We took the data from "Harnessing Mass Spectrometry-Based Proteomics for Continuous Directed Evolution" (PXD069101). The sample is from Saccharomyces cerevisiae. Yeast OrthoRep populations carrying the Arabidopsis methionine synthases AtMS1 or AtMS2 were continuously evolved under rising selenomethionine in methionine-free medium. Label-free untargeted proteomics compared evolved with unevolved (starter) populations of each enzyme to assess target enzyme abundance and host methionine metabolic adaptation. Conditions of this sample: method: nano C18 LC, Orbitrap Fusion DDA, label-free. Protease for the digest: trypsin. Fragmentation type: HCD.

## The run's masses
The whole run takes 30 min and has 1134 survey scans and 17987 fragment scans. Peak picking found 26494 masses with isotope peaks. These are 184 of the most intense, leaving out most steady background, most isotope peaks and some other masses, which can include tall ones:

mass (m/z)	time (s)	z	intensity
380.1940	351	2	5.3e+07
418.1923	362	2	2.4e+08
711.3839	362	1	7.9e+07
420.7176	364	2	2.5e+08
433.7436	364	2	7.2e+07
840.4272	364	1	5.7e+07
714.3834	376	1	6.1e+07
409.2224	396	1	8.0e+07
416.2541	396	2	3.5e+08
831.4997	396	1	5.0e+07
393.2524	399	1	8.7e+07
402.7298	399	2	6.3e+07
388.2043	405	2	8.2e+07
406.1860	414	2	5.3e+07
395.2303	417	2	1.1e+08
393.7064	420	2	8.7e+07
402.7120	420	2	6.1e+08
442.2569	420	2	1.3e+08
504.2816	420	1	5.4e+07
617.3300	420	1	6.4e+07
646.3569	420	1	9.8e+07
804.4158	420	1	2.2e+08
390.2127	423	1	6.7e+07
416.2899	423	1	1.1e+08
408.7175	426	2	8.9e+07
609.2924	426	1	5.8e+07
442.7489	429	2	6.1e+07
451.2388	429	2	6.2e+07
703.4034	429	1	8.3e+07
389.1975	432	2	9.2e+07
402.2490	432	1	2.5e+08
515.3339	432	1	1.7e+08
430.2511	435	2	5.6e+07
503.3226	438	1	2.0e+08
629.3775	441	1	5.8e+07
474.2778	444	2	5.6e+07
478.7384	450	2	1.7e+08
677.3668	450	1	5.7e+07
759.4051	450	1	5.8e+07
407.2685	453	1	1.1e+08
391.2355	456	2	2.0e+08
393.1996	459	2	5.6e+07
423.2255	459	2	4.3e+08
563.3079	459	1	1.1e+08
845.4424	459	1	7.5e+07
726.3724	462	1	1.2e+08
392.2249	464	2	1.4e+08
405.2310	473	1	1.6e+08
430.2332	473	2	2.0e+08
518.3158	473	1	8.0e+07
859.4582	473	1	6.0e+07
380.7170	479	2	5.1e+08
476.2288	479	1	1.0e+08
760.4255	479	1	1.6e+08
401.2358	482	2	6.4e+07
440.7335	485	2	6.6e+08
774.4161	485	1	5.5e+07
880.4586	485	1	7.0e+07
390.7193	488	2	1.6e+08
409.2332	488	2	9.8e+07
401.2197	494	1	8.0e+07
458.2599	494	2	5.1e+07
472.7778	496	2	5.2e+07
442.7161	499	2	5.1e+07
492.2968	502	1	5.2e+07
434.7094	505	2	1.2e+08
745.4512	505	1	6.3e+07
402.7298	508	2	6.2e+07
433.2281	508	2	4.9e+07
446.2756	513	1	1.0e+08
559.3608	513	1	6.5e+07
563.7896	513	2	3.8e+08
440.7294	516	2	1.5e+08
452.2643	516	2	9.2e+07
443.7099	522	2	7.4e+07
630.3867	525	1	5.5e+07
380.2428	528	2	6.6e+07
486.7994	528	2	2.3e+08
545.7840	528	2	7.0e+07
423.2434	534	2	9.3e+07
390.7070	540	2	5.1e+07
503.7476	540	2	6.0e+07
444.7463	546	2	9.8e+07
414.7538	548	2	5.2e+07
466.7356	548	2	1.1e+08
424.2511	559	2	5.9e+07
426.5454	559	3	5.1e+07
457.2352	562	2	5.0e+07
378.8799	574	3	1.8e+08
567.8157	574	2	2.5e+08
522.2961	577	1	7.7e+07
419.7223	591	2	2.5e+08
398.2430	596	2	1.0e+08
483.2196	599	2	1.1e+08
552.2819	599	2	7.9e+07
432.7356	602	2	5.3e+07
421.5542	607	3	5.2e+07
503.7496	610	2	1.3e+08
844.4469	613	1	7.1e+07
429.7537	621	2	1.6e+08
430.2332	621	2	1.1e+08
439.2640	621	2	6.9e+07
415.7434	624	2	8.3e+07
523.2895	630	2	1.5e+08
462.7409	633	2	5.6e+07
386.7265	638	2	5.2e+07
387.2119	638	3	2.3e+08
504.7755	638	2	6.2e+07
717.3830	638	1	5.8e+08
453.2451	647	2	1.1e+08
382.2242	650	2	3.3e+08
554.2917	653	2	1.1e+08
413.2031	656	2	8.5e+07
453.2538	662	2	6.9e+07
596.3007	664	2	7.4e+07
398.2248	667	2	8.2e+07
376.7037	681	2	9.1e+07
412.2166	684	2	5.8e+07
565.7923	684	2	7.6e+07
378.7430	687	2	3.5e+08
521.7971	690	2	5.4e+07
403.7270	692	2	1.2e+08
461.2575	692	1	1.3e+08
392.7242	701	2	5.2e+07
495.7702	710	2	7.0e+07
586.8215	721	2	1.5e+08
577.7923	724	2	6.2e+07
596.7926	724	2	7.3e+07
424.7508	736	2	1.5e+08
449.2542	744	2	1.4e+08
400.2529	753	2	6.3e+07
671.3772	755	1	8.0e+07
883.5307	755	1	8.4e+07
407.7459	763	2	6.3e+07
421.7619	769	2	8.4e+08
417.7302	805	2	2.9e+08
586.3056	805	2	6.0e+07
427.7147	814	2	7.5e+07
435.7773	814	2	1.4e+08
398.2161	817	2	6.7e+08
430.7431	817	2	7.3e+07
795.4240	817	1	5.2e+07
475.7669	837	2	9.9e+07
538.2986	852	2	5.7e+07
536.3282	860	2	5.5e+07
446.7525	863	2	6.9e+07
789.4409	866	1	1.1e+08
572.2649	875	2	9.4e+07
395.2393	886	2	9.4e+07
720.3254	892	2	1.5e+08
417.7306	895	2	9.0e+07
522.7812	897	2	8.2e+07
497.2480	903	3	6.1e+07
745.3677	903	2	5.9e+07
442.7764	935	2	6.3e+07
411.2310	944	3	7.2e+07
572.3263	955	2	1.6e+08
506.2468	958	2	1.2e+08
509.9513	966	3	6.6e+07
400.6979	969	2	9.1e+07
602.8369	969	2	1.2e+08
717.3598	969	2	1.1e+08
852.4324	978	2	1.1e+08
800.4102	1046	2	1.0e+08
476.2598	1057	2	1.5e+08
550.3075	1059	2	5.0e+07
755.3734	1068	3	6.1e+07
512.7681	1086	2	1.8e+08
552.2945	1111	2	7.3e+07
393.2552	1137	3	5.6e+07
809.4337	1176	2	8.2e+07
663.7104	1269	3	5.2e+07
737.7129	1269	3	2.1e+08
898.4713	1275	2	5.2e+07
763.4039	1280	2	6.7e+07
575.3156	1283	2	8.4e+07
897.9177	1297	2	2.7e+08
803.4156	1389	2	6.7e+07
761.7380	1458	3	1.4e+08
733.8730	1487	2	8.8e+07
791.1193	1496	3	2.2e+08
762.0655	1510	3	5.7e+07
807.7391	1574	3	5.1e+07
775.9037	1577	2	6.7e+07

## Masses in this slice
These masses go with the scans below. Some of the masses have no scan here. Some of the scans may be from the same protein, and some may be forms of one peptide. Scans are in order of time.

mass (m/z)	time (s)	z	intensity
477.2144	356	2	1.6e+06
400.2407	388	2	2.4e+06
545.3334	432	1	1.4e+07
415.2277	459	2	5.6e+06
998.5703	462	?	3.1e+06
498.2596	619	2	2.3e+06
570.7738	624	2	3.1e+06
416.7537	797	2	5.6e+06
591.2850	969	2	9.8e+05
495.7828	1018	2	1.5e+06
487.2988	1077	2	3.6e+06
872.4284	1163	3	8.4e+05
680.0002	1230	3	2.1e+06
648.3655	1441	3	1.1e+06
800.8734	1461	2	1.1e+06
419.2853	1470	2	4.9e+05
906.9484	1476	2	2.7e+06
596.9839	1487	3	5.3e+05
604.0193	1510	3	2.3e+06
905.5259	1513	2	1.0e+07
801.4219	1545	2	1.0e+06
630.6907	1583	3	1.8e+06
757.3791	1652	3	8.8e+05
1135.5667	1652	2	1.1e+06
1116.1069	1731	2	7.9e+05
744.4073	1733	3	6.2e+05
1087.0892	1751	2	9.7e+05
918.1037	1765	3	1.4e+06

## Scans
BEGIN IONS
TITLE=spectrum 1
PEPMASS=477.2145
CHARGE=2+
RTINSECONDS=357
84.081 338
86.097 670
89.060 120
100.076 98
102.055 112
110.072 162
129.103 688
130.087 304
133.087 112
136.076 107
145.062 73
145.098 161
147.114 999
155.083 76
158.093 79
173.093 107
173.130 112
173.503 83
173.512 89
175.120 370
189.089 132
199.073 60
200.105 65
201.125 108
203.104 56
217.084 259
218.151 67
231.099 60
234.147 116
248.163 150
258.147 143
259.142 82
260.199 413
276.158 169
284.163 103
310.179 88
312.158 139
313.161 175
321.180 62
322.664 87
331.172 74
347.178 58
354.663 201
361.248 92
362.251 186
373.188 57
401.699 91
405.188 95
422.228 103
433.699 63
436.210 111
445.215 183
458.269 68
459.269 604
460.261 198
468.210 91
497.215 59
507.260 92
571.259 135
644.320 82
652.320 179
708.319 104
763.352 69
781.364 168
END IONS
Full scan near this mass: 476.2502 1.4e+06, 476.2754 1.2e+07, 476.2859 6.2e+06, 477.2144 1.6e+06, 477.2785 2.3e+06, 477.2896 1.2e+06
First choice: SGTHNM(ox)YK
Estimated probability: 99%
Labelled peaks: y1 147.11 | y2 310.18 | y4 571.26 | y5 708.32 | y5++ 354.66 | y6++ 405.19 | y7++ 433.70 | b2 145.06 | b5 497.22 | y1-H2O 129.10 | y1-NH3 130.09 | y4-CH4SO 507.26 | y5-CH4SO 644.32 | y5-CH4SO++ 322.66 | y6-CH4SO++ 373.19 | y7-CH4SO++ 401.70 | p-CH4SO++ 445.22 | p-H2O++ 468.21 | immonium K-NH3 84.08 | immonium H 110.07 | immonium Y 136.08

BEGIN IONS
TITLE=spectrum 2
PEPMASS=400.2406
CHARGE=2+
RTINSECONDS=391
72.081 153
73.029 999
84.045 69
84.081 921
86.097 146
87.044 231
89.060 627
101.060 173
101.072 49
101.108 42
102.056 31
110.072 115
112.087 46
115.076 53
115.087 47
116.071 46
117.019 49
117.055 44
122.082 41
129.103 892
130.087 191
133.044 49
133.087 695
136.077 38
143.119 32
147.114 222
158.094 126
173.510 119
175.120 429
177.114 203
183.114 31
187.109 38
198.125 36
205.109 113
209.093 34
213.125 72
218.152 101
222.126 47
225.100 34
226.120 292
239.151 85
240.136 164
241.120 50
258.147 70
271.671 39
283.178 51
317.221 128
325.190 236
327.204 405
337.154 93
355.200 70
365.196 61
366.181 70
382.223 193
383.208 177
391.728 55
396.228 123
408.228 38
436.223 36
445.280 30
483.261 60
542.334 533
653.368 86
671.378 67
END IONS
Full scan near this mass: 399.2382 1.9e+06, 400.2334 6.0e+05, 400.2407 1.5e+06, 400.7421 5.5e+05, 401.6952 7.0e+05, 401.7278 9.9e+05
First choice: KEPQVAK
Estimated probability: 99%
Labelled peaks: y1 147.11 | y2 218.15 | y3 317.22 | y4 445.28 | y5 542.33 | y5++ 271.67 | y6 671.38 | b2 258.15 | b3 355.20 | b4 483.26 | b6 653.37 | y1-H2O 129.10 | y1-NH3 130.09 | b2-H2O 240.14 | b2-NH3 241.12 | a1 101.11 | a3 327.20 | p-NH3++ 391.73 | internal-PQV 325.19 | internal-PQVA 396.23 | immonium V 72.08 | immonium E-H2O 84.05 | immonium K-NH3 84.08 | immonium Q 101.07 | immonium E 102.06

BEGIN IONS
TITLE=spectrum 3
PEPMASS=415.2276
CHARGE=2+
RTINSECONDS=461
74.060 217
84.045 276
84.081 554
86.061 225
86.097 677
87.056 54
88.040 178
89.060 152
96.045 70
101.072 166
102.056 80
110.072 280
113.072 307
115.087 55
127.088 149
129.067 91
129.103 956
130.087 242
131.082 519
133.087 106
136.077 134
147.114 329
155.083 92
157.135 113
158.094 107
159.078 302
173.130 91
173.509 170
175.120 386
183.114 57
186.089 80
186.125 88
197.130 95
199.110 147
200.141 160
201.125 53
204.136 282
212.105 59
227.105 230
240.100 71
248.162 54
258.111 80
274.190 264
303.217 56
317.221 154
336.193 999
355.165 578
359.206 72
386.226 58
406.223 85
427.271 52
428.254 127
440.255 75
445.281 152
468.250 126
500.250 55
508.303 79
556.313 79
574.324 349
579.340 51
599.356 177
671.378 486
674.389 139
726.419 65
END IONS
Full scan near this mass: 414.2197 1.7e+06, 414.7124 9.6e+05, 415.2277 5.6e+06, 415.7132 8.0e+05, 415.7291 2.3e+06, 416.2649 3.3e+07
First choice: GTPEQIGK
Estimated probability: 99%
Labelled peaks: y1 147.11 | y2 204.14 | y3 317.22 | y4 445.28 | y5 574.32 | y6 671.38 | y6++ 336.19 | b2 159.08 | y1-H2O 129.10 | y1-NH3 130.09 | y2-H2O 186.13 | y4-H2O 427.27 | y4-NH3 428.25 | y5-H2O 556.31 | a2 131.08 | p-H2O++ 406.22 | internal-PEQ 355.17 | internal-PEQI 468.25 | immonium T 74.06 | immonium E-H2O 84.05 | immonium K-NH3 84.08 | immonium L/I 86.10 | immonium Q 101.07 | immonium E 102.06

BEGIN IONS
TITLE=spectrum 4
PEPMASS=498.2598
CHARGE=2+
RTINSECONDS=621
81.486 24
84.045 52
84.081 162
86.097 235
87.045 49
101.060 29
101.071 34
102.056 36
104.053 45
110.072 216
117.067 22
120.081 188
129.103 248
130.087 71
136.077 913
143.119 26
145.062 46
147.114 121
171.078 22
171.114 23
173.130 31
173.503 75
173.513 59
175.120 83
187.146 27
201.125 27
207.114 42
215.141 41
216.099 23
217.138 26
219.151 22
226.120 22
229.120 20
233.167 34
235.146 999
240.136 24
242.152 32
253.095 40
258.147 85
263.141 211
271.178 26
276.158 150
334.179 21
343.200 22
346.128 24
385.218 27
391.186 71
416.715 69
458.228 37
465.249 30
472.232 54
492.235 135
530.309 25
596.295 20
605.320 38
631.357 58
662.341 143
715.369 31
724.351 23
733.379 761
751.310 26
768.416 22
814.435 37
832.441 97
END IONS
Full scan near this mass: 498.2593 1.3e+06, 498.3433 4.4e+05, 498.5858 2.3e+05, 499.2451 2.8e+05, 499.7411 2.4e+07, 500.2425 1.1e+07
First choice: YVAGITDEK
Estimated probability: 99%
Labelled peaks: y1 147.11 | y2 276.16 | y3 391.19 | y4 492.24 | y5 605.32 | y6 662.34 | y7 733.38 | y8 832.44 | b2 263.14 | b3 334.18 | y1-H2O 129.10 | y1-NH3 130.09 | y2-H2O 258.15 | y7-H2O 715.37 | y8-H2O 814.44 | a2 235.15 | internal-VA-CO 143.12 | internal-VA 171.11 | internal-IT-CO 187.15 | internal-IT 215.14 | internal-AGI 242.15 | internal-AGIT 343.20 | internal-TDE 346.13 | immonium E-H2O 84.05 | immonium K-NH3 84.08 | immonium L/I 86.10 | immonium E 102.06 | immonium Y 136.08

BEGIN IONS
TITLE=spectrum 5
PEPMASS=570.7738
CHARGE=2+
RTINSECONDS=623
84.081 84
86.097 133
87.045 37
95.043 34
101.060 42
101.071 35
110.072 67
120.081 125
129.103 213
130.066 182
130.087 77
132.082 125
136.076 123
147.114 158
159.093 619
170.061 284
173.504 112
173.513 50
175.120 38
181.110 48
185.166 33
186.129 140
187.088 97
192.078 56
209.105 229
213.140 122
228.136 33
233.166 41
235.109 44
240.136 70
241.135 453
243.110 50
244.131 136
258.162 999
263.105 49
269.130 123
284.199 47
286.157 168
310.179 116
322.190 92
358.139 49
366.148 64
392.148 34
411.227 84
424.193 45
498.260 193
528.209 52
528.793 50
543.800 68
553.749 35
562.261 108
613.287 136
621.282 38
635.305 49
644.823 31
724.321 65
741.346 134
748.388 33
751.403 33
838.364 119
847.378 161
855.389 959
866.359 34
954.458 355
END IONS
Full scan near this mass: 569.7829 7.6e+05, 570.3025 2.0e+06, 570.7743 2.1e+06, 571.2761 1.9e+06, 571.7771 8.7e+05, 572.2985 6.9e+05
First choice: WVNQDSTYK
Estimated probability: 99%
Labelled peaks: y1 147.11 | y2 310.18 | y3 411.23 | y4 498.26 | y5 613.29 | y6 741.35 | y7 855.39 | y8 954.46 | b2 286.16 | y1-H2O 129.10 | y1-NH3 130.09 | y6-NH3 724.32 | y7-NH3 838.36 | a2 258.16 | p-NH3++ 562.26 | internal-NQ 243.11 | internal-NQD 358.14 | immonium K-NH3 84.08 | immonium Q 101.07 | immonium Y 136.08 | immonium W 159.09

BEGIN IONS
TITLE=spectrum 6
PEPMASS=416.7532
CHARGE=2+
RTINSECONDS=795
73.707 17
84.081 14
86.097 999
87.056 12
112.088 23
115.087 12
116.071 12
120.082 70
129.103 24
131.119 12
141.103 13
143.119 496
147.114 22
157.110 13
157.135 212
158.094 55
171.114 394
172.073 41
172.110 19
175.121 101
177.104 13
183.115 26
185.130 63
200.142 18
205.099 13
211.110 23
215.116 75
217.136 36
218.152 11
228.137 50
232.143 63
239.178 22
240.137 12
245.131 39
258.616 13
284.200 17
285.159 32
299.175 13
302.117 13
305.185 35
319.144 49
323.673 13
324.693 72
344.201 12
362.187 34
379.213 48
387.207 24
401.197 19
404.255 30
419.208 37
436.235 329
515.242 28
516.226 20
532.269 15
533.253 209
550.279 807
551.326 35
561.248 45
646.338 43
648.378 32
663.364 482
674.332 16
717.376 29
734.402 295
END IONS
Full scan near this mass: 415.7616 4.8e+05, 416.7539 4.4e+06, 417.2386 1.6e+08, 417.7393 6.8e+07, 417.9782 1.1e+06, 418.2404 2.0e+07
First choice: LAPFVSAK
Estimated probability: 99%
Labelled peaks: y1 147.11 | y2 218.15 | y3 305.19 | y4 404.26 | y5 551.33 | y6 648.38 | y6++ 324.69 | b2 185.13 | y1-H2O 129.10 | y2-H2O 200.14 | a2 157.14 | internal-PFV 344.20 | immonium K-NH3 84.08 | immonium L/I 86.10 | immonium F 120.08

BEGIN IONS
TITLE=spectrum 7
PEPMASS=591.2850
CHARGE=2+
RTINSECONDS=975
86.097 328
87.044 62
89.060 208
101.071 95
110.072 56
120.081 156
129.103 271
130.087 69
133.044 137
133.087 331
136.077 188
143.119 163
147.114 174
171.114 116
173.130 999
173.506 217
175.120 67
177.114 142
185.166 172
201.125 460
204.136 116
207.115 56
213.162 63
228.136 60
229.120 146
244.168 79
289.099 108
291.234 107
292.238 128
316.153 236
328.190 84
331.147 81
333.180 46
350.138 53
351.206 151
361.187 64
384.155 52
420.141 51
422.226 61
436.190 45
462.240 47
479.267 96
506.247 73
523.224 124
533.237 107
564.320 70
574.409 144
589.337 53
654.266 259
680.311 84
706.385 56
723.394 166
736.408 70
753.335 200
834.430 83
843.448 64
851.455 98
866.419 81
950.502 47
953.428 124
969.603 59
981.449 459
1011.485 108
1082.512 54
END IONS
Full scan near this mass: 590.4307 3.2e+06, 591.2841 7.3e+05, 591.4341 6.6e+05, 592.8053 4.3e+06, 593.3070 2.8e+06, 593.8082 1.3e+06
First choice: TVDLVMSCGEK
Estimated probability: 99%
Labelled peaks: y1 147.11 | y3 333.18 | y4 436.19 | y5 523.22 | y6 654.27 | y7 753.34 | y8 866.42 | y9 981.45 | b2 201.13 | b3 316.15 | y1-H2O 129.10 | y1-NH3 130.09 | a2 173.13 | internal-VDL 328.19 | immonium L/I 86.10

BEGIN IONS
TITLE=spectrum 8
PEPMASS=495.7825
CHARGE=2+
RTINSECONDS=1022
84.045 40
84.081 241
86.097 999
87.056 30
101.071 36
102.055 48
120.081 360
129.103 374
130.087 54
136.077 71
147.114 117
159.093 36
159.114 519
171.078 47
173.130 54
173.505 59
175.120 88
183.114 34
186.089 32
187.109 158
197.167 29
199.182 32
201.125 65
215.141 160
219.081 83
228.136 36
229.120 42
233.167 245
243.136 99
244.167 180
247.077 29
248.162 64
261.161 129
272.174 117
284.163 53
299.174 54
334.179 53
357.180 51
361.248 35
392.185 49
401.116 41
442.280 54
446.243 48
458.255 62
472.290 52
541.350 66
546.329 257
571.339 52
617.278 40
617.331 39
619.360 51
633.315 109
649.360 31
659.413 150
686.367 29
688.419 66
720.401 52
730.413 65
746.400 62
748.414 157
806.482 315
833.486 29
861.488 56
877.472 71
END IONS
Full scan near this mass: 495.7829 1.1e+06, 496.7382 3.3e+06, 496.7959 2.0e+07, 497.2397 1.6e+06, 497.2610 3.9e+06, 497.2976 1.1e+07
First choice: LEVEYLPK
Estimated probability: 98%
Labelled peaks: y1 147.11 | y2 244.17 | y5 649.36 | y7 877.47 | b2 243.14 | y1-H2O 129.10 | y1-NH3 130.09 | y6-H2O 730.41 | a2 215.14 | internal-VEY 392.19 | immonium E-H2O 84.05 | immonium K-NH3 84.08 | immonium L/I 86.10 | immonium E 102.06 | immonium Y 136.08

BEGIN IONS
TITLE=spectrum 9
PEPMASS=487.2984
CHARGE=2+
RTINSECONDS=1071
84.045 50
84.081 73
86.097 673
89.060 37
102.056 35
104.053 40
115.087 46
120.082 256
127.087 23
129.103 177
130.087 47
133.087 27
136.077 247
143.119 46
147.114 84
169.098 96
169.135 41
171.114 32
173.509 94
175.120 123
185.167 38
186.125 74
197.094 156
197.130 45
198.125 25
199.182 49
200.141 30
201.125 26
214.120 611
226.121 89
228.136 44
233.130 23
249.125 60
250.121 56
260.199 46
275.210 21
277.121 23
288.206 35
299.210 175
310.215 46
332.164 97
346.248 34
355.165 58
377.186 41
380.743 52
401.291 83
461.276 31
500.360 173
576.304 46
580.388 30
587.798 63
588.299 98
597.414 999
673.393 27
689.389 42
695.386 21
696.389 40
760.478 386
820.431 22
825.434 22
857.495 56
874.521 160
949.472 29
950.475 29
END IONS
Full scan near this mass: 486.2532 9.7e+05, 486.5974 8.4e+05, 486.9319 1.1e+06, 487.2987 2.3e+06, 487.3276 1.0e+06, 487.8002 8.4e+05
First choice: VNYPVLIR
Estimated probability: 99%
Labelled peaks: y1 175.12 | y2 288.21 | y3 401.29 | y4 500.36 | y5 597.41 | y5++ 299.21 | y6 760.48 | y6++ 380.74 | y7 874.52 | b2 214.12 | b3 377.19 | y5-NH3 580.39 | y7-NH3 857.50 | b2-NH3 197.09 | a2 186.13 | internal-PV-CO 169.14 | internal-PV 197.13 | internal-PVL 310.22 | immonium L/I 86.10 | immonium Y 136.08

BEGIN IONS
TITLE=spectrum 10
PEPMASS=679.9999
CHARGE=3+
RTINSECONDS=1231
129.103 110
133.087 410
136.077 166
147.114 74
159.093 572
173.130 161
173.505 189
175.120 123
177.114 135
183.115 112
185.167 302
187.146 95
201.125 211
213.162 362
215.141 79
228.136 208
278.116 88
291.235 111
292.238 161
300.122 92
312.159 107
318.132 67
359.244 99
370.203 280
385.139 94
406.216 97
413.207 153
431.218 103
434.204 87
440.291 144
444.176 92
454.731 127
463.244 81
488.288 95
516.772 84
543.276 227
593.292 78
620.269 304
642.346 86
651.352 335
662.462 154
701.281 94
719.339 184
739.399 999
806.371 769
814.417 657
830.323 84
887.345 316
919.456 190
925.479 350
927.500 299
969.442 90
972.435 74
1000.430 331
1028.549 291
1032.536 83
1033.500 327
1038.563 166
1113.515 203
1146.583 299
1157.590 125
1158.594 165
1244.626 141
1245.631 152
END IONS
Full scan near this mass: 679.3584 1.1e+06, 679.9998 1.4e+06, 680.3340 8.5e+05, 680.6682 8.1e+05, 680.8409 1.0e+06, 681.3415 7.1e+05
First choice: PGDDSTQEGILWPVHC(cam)VK
Estimated probability: 99%
Labelled peaks: y1 147.11 | y3 406.22 | y4 543.28 | y5 642.35 | y6 739.40 | y6++ 370.20 | y7 925.48 | y7++ 463.24 | y8 1038.56 | b4 385.14 | b7 701.28 | b8 830.32 | b9 887.35 | b10 1000.43 | b11 1113.52 | y1-H2O 129.10 | y7-NH3++ 454.73 | a10 972.44 | internal-PVHC(cam)V 593.29 | immonium W 159.09

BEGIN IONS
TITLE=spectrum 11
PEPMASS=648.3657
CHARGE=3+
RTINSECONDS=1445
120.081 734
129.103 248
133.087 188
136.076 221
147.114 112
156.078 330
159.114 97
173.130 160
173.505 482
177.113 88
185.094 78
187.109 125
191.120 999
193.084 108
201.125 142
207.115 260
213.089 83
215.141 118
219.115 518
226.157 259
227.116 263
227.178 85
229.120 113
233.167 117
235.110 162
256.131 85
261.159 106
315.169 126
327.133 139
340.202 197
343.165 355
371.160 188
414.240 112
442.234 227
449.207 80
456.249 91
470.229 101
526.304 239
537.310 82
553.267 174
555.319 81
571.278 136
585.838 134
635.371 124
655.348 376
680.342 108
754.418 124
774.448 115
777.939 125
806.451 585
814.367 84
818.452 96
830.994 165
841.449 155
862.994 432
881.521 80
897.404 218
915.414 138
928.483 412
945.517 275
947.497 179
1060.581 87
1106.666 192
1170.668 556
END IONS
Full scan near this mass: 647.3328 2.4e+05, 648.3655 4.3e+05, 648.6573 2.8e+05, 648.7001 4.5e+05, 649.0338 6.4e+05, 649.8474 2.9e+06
First choice: AFLGGDIVPKPVDLM(ox)LNK
Estimated probability: 99%
Labelled peaks: y1 147.11 | y2 261.16 | y8 945.52 | y9++ 537.31 | y10 1170.67 | y10++ 585.84 | y11++ 635.37 | y14++ 777.94 | y15++ 806.45 | y16++ 862.99 | b2 219.12 | y1-H2O 129.10 | y8-CH4SO 881.52 | y8-NH3 928.48 | y10-CH4SO 1106.67 | y15-CH4SO++ 774.45 | y16-CH4SO++ 830.99 | a2 191.12 | internal-LGGD 343.17 | immonium F 120.08

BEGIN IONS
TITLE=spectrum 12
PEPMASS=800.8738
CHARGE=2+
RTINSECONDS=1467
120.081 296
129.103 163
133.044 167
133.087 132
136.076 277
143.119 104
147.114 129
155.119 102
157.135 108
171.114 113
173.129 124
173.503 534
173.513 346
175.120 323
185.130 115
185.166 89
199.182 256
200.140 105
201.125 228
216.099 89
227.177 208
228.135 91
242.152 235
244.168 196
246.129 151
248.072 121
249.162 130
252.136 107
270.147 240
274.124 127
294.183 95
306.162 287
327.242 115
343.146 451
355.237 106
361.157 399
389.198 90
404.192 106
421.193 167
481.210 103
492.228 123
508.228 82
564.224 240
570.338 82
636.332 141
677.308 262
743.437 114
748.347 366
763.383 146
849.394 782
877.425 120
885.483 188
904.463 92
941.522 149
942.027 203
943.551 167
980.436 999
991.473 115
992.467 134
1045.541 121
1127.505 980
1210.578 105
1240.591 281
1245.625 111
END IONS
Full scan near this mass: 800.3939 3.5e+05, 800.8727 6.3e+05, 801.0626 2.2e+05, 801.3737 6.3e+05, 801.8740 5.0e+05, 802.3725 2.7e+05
First choice: LSC(cam)LFMTALC(cam)NDR
Estimated probability: 99%
Labelled peaks: y1 175.12 | y3 404.19 | y4 564.22 | y5 677.31 | y6 748.35 | y7 849.39 | y8 980.44 | y9 1127.51 | y10 1240.59 | b2 201.13 | b3 361.16 | b3-H2O 343.15 | a2 173.13 | internal-AL-CO 157.14 | internal-AL 185.13 | internal-C(cam)L-CO 246.13 | internal-SC(cam) 248.07 | internal-C(cam)L 274.12 | internal-C(cam)LF 421.19 | internal-SC(cam)LF 508.23 | immonium F 120.08 | immonium C(cam) 133.04

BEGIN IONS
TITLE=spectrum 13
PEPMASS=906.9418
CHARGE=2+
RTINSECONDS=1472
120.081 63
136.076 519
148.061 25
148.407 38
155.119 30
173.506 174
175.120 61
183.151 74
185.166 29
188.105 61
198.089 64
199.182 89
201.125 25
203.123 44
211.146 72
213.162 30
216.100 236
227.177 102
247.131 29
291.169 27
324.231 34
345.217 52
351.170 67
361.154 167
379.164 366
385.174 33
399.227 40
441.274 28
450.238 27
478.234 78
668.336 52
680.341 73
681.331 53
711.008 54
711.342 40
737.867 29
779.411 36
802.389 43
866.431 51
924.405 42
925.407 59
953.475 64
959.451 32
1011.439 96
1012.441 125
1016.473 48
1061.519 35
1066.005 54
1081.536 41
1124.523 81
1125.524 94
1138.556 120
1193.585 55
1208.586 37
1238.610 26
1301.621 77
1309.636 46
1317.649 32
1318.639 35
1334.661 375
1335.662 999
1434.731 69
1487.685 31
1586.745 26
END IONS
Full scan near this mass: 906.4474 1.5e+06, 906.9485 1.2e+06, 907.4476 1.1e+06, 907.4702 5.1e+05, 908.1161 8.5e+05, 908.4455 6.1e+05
First choice: NTYVPILSGAN(deam)MNFDR
Estimated probability: 35%
Alternatives: NTYVPILSGANMN(deam)FDR [25%]
The fragments leave the site open.
Labelled peaks (best match): y1 175.12 | b2 216.10 | b3 379.16 | b4 478.23 | y12-H2O 1317.65 | b2-H2O 198.09 | b3-H2O 361.15 | a2 188.11 | a3 351.17 | a4 450.24 | internal-PI-CO 183.15 | internal-IL-CO 199.18 | internal-LS 201.13 | internal-PI 211.15 | internal-IL 227.18 | internal-PIL 324.23 | immonium F 120.08 | immonium Y 136.08

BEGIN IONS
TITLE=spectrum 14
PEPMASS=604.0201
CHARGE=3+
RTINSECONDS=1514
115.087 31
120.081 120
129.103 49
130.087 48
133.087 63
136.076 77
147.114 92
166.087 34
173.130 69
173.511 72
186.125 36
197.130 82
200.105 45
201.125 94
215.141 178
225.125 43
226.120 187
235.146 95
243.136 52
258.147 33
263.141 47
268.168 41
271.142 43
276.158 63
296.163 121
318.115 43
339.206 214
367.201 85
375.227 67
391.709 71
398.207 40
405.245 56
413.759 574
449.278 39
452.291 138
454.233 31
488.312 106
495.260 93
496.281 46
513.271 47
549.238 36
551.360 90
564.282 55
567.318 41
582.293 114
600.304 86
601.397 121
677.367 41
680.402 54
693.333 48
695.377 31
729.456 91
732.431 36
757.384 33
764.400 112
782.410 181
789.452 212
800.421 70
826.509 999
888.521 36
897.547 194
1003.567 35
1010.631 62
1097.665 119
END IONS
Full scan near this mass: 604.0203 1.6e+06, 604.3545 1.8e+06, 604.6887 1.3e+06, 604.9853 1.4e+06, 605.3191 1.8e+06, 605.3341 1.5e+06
First choice: ELAAQSLSLAPQILVEK
Estimated probability: 99%
Labelled peaks: y1 147.11 | y2 276.16 | y3 375.23 | y4 488.31 | y5 601.40 | y6 729.46 | y7 826.51 | y7++ 413.76 | y8 897.55 | y8++ 449.28 | y9 1010.63 | y10 1097.67 | b2 243.14 | b5 513.27 | b6 600.30 | b8 800.42 | y1-H2O 129.10 | y1-NH3 130.09 | y2-H2O 258.15 | y7-NH3++ 405.25 | b2-H2O 225.13 | b3-H2O 296.16 | b4-H2O 367.20 | b5-H2O 495.26 | b6-H2O 582.29 | b7-H2O 695.38 | b8-H2O 782.41 | a2 215.14 | internal-SL-CO 173.13 | internal-AQ 200.11 | internal-SL 201.13 | internal-PQ 226.12 | internal-AAQ 271.14 | internal-PQI 339.21 | internal-PQIL 452.29 | internal-PQILV 551.36 | internal-PQILVE 680.40

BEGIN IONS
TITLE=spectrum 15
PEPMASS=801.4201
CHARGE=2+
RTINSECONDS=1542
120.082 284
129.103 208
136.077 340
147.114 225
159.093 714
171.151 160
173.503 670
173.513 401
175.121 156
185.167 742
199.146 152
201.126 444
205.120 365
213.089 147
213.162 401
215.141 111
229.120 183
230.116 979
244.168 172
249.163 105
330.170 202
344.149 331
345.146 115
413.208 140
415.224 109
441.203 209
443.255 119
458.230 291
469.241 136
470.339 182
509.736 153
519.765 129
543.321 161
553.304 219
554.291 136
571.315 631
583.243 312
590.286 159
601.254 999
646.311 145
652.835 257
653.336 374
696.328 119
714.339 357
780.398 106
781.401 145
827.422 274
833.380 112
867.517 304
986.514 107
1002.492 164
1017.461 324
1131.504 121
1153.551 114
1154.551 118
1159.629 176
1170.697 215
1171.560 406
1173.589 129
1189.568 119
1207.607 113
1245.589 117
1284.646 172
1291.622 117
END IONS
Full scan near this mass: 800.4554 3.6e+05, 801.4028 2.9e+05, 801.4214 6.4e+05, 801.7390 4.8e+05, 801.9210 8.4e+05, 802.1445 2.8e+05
First choice: IDDVYEPWNPLIK
Estimated probability: 99%
Labelled peaks: y1 147.11 | y4 470.34 | y7 867.52 | y9 1159.63 | b2 229.12 | b3 344.15 | y1-H2O 129.10 | y9-H2O++ 571.32 | a2 201.13 | immonium Y 136.08 | immonium W 159.09

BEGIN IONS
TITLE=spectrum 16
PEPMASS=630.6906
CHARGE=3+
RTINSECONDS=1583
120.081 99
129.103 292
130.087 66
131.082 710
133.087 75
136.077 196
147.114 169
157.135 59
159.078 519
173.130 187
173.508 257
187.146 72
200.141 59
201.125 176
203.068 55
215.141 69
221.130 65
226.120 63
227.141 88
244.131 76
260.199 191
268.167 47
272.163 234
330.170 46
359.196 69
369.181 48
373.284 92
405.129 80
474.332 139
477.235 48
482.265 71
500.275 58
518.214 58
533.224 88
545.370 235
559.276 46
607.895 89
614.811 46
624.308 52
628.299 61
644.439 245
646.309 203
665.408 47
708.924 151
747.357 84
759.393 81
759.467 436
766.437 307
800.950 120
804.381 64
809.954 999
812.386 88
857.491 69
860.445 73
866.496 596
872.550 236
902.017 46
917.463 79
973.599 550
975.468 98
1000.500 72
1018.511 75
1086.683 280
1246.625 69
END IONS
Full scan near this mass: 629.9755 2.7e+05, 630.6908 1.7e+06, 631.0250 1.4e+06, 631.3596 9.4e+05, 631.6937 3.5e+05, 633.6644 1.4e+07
First choice: SALSDSDKITLDVATLIK
Estimated probability: 99%
Labelled peaks: y1 147.11 | y2 260.20 | y3 373.28 | y3++ 187.15 | y4 474.33 | y5 545.37 | y6 644.44 | y7 759.47 | y8 872.55 | y9 973.60 | y10 1086.68 | y11++ 607.90 | y12++ 665.41 | y13++ 708.92 | y14++ 766.44 | y15++ 809.95 | y16++ 866.50 | y17++ 902.02 | b2 159.08 | b3 272.16 | b4 359.20 | b8 804.38 | b9 917.46 | b10 1018.51 | b12 1246.63 | b15++ 759.39 | y1-H2O 129.10 | y1-NH3 130.09 | y15-H2O++ 800.95 | y16-H2O++ 857.49 | b10-H2O 1000.50 | b12-H2O++ 614.81 | a2 131.08 | internal-LS-CO 173.13 | internal-LS 201.13 | internal-SD 203.07 | internal-IT 215.14 | internal-DK 244.13 | internal-TLD 330.17 | internal-SDSD 405.13

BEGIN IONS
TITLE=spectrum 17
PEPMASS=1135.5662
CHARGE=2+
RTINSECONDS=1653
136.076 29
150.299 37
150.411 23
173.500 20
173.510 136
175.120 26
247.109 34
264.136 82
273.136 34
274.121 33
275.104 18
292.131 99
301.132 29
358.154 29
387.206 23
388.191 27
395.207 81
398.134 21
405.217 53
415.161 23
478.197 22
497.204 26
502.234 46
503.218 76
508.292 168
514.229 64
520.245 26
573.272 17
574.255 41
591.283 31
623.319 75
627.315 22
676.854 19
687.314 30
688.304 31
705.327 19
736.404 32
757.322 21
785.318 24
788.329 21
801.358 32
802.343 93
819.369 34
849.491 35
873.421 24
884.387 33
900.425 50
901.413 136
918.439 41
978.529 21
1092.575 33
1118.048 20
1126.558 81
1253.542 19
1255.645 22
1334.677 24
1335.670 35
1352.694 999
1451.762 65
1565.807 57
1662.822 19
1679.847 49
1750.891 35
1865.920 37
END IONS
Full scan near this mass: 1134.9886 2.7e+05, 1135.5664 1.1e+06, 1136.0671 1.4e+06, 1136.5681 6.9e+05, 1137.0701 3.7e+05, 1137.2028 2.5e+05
First choice: QYIDANNVPYNELLDLGYR
Estimated probability: 99%
Labelled peaks: y1 175.12 | y3 395.21 | y4 508.29 | y5 623.32 | y6 736.40 | y7 849.49 | y8 978.53 | y9 1092.58 | y10 1255.65 | y11 1352.69 | y11++ 676.85 | y12 1451.76 | y13 1565.81 | y14 1679.85 | y15 1750.89 | y16 1865.92 | b2 292.13 | b3 405.22 | b4 520.25 | b5 591.28 | b6 705.33 | b7 819.37 | b8 918.44 | y11-H2O 1334.68 | y11-NH3 1335.67 | y14-NH3 1662.82 | b2-H2O 274.12 | b2-NH3 275.10 | b3-H2O 387.21 | b3-NH3 388.19 | b4-H2O 502.23 | b4-NH3 503.22 | b5-H2O 573.27 | b5-NH3 574.26 | b6-H2O 687.31 | b6-NH3 688.30 | b7-H2O 801.36 | b7-NH3 802.34 | b8-H2O 900.43 | b8-NH3 901.41 | a2 264.14 | p-H2O++ 1126.56 | internal-DANN 415.16 | immonium Y 136.08

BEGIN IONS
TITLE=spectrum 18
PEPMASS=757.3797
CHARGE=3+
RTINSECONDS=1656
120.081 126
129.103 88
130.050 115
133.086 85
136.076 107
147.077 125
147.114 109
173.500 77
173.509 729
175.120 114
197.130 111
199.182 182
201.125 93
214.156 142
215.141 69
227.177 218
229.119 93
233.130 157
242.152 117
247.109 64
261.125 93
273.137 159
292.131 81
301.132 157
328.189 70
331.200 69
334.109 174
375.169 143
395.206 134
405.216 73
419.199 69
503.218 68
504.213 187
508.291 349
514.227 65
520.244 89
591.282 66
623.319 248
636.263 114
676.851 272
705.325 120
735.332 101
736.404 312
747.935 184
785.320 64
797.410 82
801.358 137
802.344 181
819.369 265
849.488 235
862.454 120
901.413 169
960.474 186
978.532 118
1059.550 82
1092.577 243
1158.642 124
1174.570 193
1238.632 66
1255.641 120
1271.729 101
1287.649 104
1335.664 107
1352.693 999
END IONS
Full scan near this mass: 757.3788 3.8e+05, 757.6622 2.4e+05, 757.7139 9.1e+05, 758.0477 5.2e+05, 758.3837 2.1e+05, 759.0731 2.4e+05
The same neutral mass as scan 17, in a different charge state and at about the same time. The peaks in common include that scan's y5, y6, y7, y8, y9, y10, y11 and y11++.
First choice: QYIDANNVPYNELLDLGYR
Estimated probability: 99%
Labelled peaks: y1 175.12 | y3 395.21 | y4 508.29 | y5 623.32 | y6 736.40 | y7 849.49 | y8 978.53 | y9 1092.58 | y10 1255.64 | y11 1352.69 | y11++ 676.85 | b2 292.13 | b3 405.22 | b4 520.24 | b5 591.28 | b6 705.33 | b7 819.37 | y11-NH3 1335.66 | b4-NH3 503.22 | b7-H2O 801.36 | b7-NH3 802.34 | b8-NH3 901.41 | internal-VP 197.13 | internal-ID-CO 201.13 | internal-ID 229.12 | internal-PY-CO 233.13 | internal-PY 261.13 | internal-PYN 375.17 | internal-PYNE 504.21 | immonium Y 136.08
Probable co-eluting peptide: LLIDVYSFDSTLK [z=2] - y1 147.11 | b2 227.18 | y7 797.41 | y8 960.47 | y9 1059.55 | y10 1174.57 | y11 1287.65

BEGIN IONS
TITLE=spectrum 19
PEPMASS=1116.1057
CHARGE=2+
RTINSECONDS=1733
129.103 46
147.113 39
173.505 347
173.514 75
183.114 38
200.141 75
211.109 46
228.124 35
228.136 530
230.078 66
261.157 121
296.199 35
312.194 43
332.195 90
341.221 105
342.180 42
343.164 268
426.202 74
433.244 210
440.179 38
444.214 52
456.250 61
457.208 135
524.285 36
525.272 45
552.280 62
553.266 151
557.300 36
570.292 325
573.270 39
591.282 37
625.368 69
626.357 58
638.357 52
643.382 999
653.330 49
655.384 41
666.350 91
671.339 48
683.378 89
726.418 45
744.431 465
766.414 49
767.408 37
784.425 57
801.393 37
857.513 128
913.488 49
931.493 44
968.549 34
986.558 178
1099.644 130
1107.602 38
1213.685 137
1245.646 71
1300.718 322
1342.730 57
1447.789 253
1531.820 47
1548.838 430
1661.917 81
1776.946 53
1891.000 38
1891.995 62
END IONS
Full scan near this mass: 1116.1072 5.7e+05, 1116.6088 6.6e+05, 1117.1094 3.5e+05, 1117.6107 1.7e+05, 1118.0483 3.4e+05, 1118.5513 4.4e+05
First choice: ININDITFSNLEITPLTANK
Estimated probability: 99%
Labelled peaks: y1 147.11 | y2 261.16 | y3 332.20 | y4 433.24 | y6 643.38 | y7 744.43 | y8 857.51 | y9 986.56 | y10 1099.64 | y11 1213.69 | y12 1300.72 | y13 1447.79 | y14 1548.84 | y15 1661.92 | y16 1776.95 | y17 1891.00 | b2 228.14 | b3 341.22 | b5 570.29 | b6 683.38 | b7 784.43 | b8 931.49 | b11 1245.65 | y1-H2O 129.10 | y6-H2O 625.37 | y6-NH3 626.36 | y7-H2O 726.42 | y9-H2O 968.55 | y14-NH3 1531.82 | b2-NH3 211.11 | b5-H2O 552.28 | b5-NH3 553.27 | b6-NH3 666.35 | b7-H2O 766.41 | b8-H2O 913.49 | a2 200.14 | a6 655.38 | p-NH3++ 1107.60 | internal-ND 230.08 | internal-ITP 312.19 | internal-NIN 342.18 | internal-IND 343.16 | internal-NDIT 444.21 | internal-INDI 456.25 | internal-NIND 457.21 | y17 13C 1892.00

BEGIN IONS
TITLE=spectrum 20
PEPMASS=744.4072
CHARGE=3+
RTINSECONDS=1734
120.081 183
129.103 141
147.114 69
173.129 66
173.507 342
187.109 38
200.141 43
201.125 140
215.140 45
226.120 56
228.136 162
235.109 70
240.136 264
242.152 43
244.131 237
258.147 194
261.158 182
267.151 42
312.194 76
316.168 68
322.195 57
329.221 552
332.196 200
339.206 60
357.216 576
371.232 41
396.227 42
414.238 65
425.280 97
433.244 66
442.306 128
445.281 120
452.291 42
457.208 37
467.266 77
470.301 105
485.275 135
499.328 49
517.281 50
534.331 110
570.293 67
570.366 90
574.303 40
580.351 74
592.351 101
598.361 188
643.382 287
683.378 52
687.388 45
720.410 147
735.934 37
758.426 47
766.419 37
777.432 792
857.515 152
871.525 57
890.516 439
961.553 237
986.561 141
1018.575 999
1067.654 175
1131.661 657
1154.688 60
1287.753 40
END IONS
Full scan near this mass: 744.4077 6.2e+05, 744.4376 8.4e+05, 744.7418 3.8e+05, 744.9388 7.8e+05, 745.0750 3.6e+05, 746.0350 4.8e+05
Same neutral mass as scan 19, at another charge and at about the same time. The peaks in common include scan 19's b6, y1, y2, y3, y4, y6, y8 and y9.
First choice: ININDITFSNLEITPLTANK
Estimated probability: 99%
Labelled peaks: y1 147.11 | y2 261.16 | y3 332.20 | y4 433.24 | y6 643.38 | y6++ 322.20 | y8 857.52 | y9 986.56 | b2 228.14 | b5 570.29 | b6 683.38 | y1-H2O 129.10 | y2-NH3 244.13 | y9-NH3++ 485.28 | b7-H2O 766.42 | a2 200.14 | internal-ITP 312.19 | internal-ITPL 425.28 | internal-NIND 457.21 | immonium F 120.08

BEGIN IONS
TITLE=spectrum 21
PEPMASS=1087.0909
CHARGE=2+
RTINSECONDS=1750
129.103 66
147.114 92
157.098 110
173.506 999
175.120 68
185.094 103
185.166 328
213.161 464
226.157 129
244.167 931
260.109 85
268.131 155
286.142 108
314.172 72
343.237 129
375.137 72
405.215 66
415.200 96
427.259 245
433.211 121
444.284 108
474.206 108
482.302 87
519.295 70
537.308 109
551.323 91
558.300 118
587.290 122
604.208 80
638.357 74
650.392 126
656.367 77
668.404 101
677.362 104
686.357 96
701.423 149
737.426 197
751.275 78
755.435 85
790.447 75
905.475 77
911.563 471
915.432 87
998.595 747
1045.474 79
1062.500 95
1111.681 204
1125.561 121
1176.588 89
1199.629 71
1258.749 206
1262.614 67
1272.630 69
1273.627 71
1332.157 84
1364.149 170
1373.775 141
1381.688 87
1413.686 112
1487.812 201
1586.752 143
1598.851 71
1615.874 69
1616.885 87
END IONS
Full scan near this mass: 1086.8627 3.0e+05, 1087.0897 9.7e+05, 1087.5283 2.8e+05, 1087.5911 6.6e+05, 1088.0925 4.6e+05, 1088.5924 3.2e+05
First choice: IVVDMQNDFISPLGSLTVPK
Estimated probability: 99%
Labelled peaks: y1 147.11 | y2 244.17 | y3 343.24 | y4 444.28 | y7 701.42 | y9 911.56 | y10 998.60 | y11 1111.68 | y12 1258.75 | y13 1373.78 | y14 1487.81 | y15 1615.87 | b2 213.16 | b4 427.26 | b5 558.30 | b6 686.36 | b8 915.43 | b9 1062.50 | b11 1262.61 | y1-H2O 129.10 | y2-H2O 226.16 | y15-NH3 1598.85 | b9-NH3 1045.47 | a2 185.17 | internal-SP-CO 157.10 | internal-SP 185.09 | internal-MQ 260.11 | internal-VVD 314.17 | internal-DMQ 375.14 | internal-VDMQ 474.21 | y15 13C 1616.89

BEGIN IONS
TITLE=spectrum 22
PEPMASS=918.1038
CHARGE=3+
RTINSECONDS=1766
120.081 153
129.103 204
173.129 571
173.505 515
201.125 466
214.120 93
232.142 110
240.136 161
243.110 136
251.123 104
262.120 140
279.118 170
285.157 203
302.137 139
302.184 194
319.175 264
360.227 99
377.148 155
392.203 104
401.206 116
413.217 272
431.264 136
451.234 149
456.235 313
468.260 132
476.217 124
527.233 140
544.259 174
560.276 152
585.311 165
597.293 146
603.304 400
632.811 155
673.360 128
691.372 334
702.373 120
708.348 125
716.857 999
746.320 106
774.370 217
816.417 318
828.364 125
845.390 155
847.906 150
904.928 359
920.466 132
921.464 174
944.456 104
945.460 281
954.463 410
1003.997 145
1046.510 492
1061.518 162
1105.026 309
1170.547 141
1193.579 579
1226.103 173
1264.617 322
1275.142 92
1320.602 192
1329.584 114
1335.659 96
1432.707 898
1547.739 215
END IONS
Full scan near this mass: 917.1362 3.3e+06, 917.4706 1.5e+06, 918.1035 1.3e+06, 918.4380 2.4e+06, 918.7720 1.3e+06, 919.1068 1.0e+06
First choice: LGNQMSDVVNFDPAAFTENVFHSGR
Estimated probability: 99%
Labelled peaks: y2 232.14 | y3 319.18 | y4 456.24 | y5 603.30 | y6 702.37 | y7 816.42 | y8 945.46 | y9 1046.51 | y10 1193.58 | y10++ 597.29 | y11 1264.62 | y11++ 632.81 | y12 1335.66 | y13 1432.71 | y13++ 716.86 | y14 1547.74 | y14++ 774.37 | y15++ 847.91 | y16++ 904.93 | y17++ 954.46 | y18++ 1004.00 | y19++ 1061.52 | y20++ 1105.03 | y21++ 1170.55 | b3 285.16 | b4 413.22 | b5 544.26 | b7 746.32 | b8 845.39 | b9 944.46 | b12 1320.60 | y13-NH3++ 708.35 | b5-NH3 527.23 | b8-NH3 828.36 | internal-VN 214.12 | internal-PAA 240.14 | internal-NQ 243.11 | internal-NF 262.12 | internal-SDV 302.14 | internal-NFD 377.15 | internal-SDVV 401.21 | internal-VNFD 476.22 | immonium F 120.08

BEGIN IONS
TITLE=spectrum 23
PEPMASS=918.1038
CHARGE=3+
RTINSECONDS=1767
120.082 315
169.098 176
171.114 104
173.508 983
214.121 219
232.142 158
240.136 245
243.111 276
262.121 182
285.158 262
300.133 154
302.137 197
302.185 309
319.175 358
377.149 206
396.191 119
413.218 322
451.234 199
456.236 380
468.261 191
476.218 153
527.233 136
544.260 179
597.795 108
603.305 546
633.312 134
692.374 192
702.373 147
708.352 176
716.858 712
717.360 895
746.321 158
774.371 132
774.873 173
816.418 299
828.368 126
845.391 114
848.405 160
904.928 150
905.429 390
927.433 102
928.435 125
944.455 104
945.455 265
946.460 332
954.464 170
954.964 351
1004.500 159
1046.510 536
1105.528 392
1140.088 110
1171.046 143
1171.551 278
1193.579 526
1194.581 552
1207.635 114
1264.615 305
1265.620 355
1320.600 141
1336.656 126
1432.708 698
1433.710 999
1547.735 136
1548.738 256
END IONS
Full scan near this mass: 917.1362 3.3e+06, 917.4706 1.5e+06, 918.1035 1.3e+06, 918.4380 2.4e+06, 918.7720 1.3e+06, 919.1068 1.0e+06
Same precursor as scan 22 and at about the same time. Recurring here: that scan's y10, y11, y13, y13++, y14, y14++, y16++ and y17++.
First choice: LGNQMSDVVNFDPAAFTENVFHSGR
Estimated probability: 99%
Labelled peaks: y2 232.14 | y3 319.18 | y4 456.24 | y5 603.31 | y6 702.37 | y7 816.42 | y8 945.46 | y9 1046.51 | y10 1193.58 | y11 1264.62 | y13 1432.71 | y13++ 716.86 | y14 1547.74 | y14++ 774.37 | y16++ 904.93 | y17++ 954.46 | b2 171.11 | b3 285.16 | b4 413.22 | b5 544.26 | b7 746.32 | b8 845.39 | b9 944.46 | b12 1320.60 | y8-NH3 928.44 | b4-NH3 396.19 | b5-NH3 527.23 | b8-NH3 828.37 | b9-NH3 927.43 | internal-PA 169.10 | internal-VN 214.12 | internal-PAA 240.14 | internal-NQ 243.11 | internal-NF 262.12 | internal-GNQ 300.13 | internal-SDV 302.14 | internal-NFD 377.15 | internal-VNFD 476.22 | immonium F 120.08 | y13++ 13C 717.36 | y14++ 13C 774.87 | y17++ 13C 954.96 | y10 13C 1194.58 | y11 13C 1265.62 | y13 13C 1433.71

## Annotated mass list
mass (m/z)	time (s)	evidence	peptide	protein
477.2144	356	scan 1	SGTHNM(ox)YK	RPL20A
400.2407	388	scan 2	KEPQVAK	VMA1
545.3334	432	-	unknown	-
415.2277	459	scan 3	GTPEQIGK	ERG20
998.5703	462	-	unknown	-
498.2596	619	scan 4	YVAGITDEK	ERG20
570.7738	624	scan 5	WVNQDSTYK	RPL15A (or a close relative)
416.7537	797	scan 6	LAPFVSAK	HOM3
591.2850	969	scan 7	TVDLVMSCGEK	HOM3
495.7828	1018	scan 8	LEVEYLPK	NTH1 (or a close relative)
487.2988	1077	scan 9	VNYPVLIR	CPA2
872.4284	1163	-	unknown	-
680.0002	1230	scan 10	PGDDSTQEGILWPVHC(cam)VK	PNC1
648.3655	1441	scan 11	AFLGGDIVPKPVDLM(ox)LNK	CPA2
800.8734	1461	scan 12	LSC(cam)LFMTALC(cam)NDR	HOM3
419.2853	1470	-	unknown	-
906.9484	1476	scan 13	NTYVPILSGAN(deam)MNFDR (only a guess)	ILV1, if the peptide is right
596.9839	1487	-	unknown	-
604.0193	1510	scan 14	ELAAQSLSLAPQILVEK	CPA2
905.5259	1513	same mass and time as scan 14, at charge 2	ELAAQSLSLAPQILVEK	CPA2
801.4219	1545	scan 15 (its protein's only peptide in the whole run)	IDDVYEPWNPLIK	YOL098C (rests on one peptide)
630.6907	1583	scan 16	SALSDSDKITLDVATLIK	VMA1
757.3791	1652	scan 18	QYIDANNVPYNELLDLGYR	MET16
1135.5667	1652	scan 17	QYIDANNVPYNELLDLGYR	MET16
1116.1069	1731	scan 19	ININDITFSNLEITPLTANK	SAG1
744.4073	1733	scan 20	ININDITFSNLEITPLTANK	SAG1
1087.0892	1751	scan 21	IVVDMQNDFISPLGSLTVPK	PNC1
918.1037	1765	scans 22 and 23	LGNQMSDVVNFDPAAFTENVFHSGR	SAG1

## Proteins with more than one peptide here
- Scans 2 and 16: 2 peptides of V-type proton ATPase catalytic subunit A (VMA1, P17255). These scans cover residues 539-545 and 960-977 of its 1071 residues.
- Scans 3 and 4: 2 peptides of Farnesyl pyrophosphate synthase (ERG20, P08524). These scans cover residues 212-220 and 247-254 of its 352 residues.
- Scans 6, 7 and 12: 3 peptides of Aspartokinase (HOM3, P10869). These scans cover residues 138-161 and 199-206 of its 527 residues.
- Scans 9, 11 and 14: 3 peptides of Carbamoyl phosphate synthase arginine-specific large chain (CPA2, P03965). These scans cover residues 211-227, 727-734 and 888-905 of its 1118 residues.
- Scans 10 and 21: 2 peptides of Nicotinamidase (PNC1, P53184). These scans cover residues 5-24 and 80-97 of its 216 residues.
- Scans 19, 20, 22 and 23: 2 peptides of Alpha-agglutinin (SAG1, P20840). These scans cover residues 20-39 and 162-186 of its 650 residues.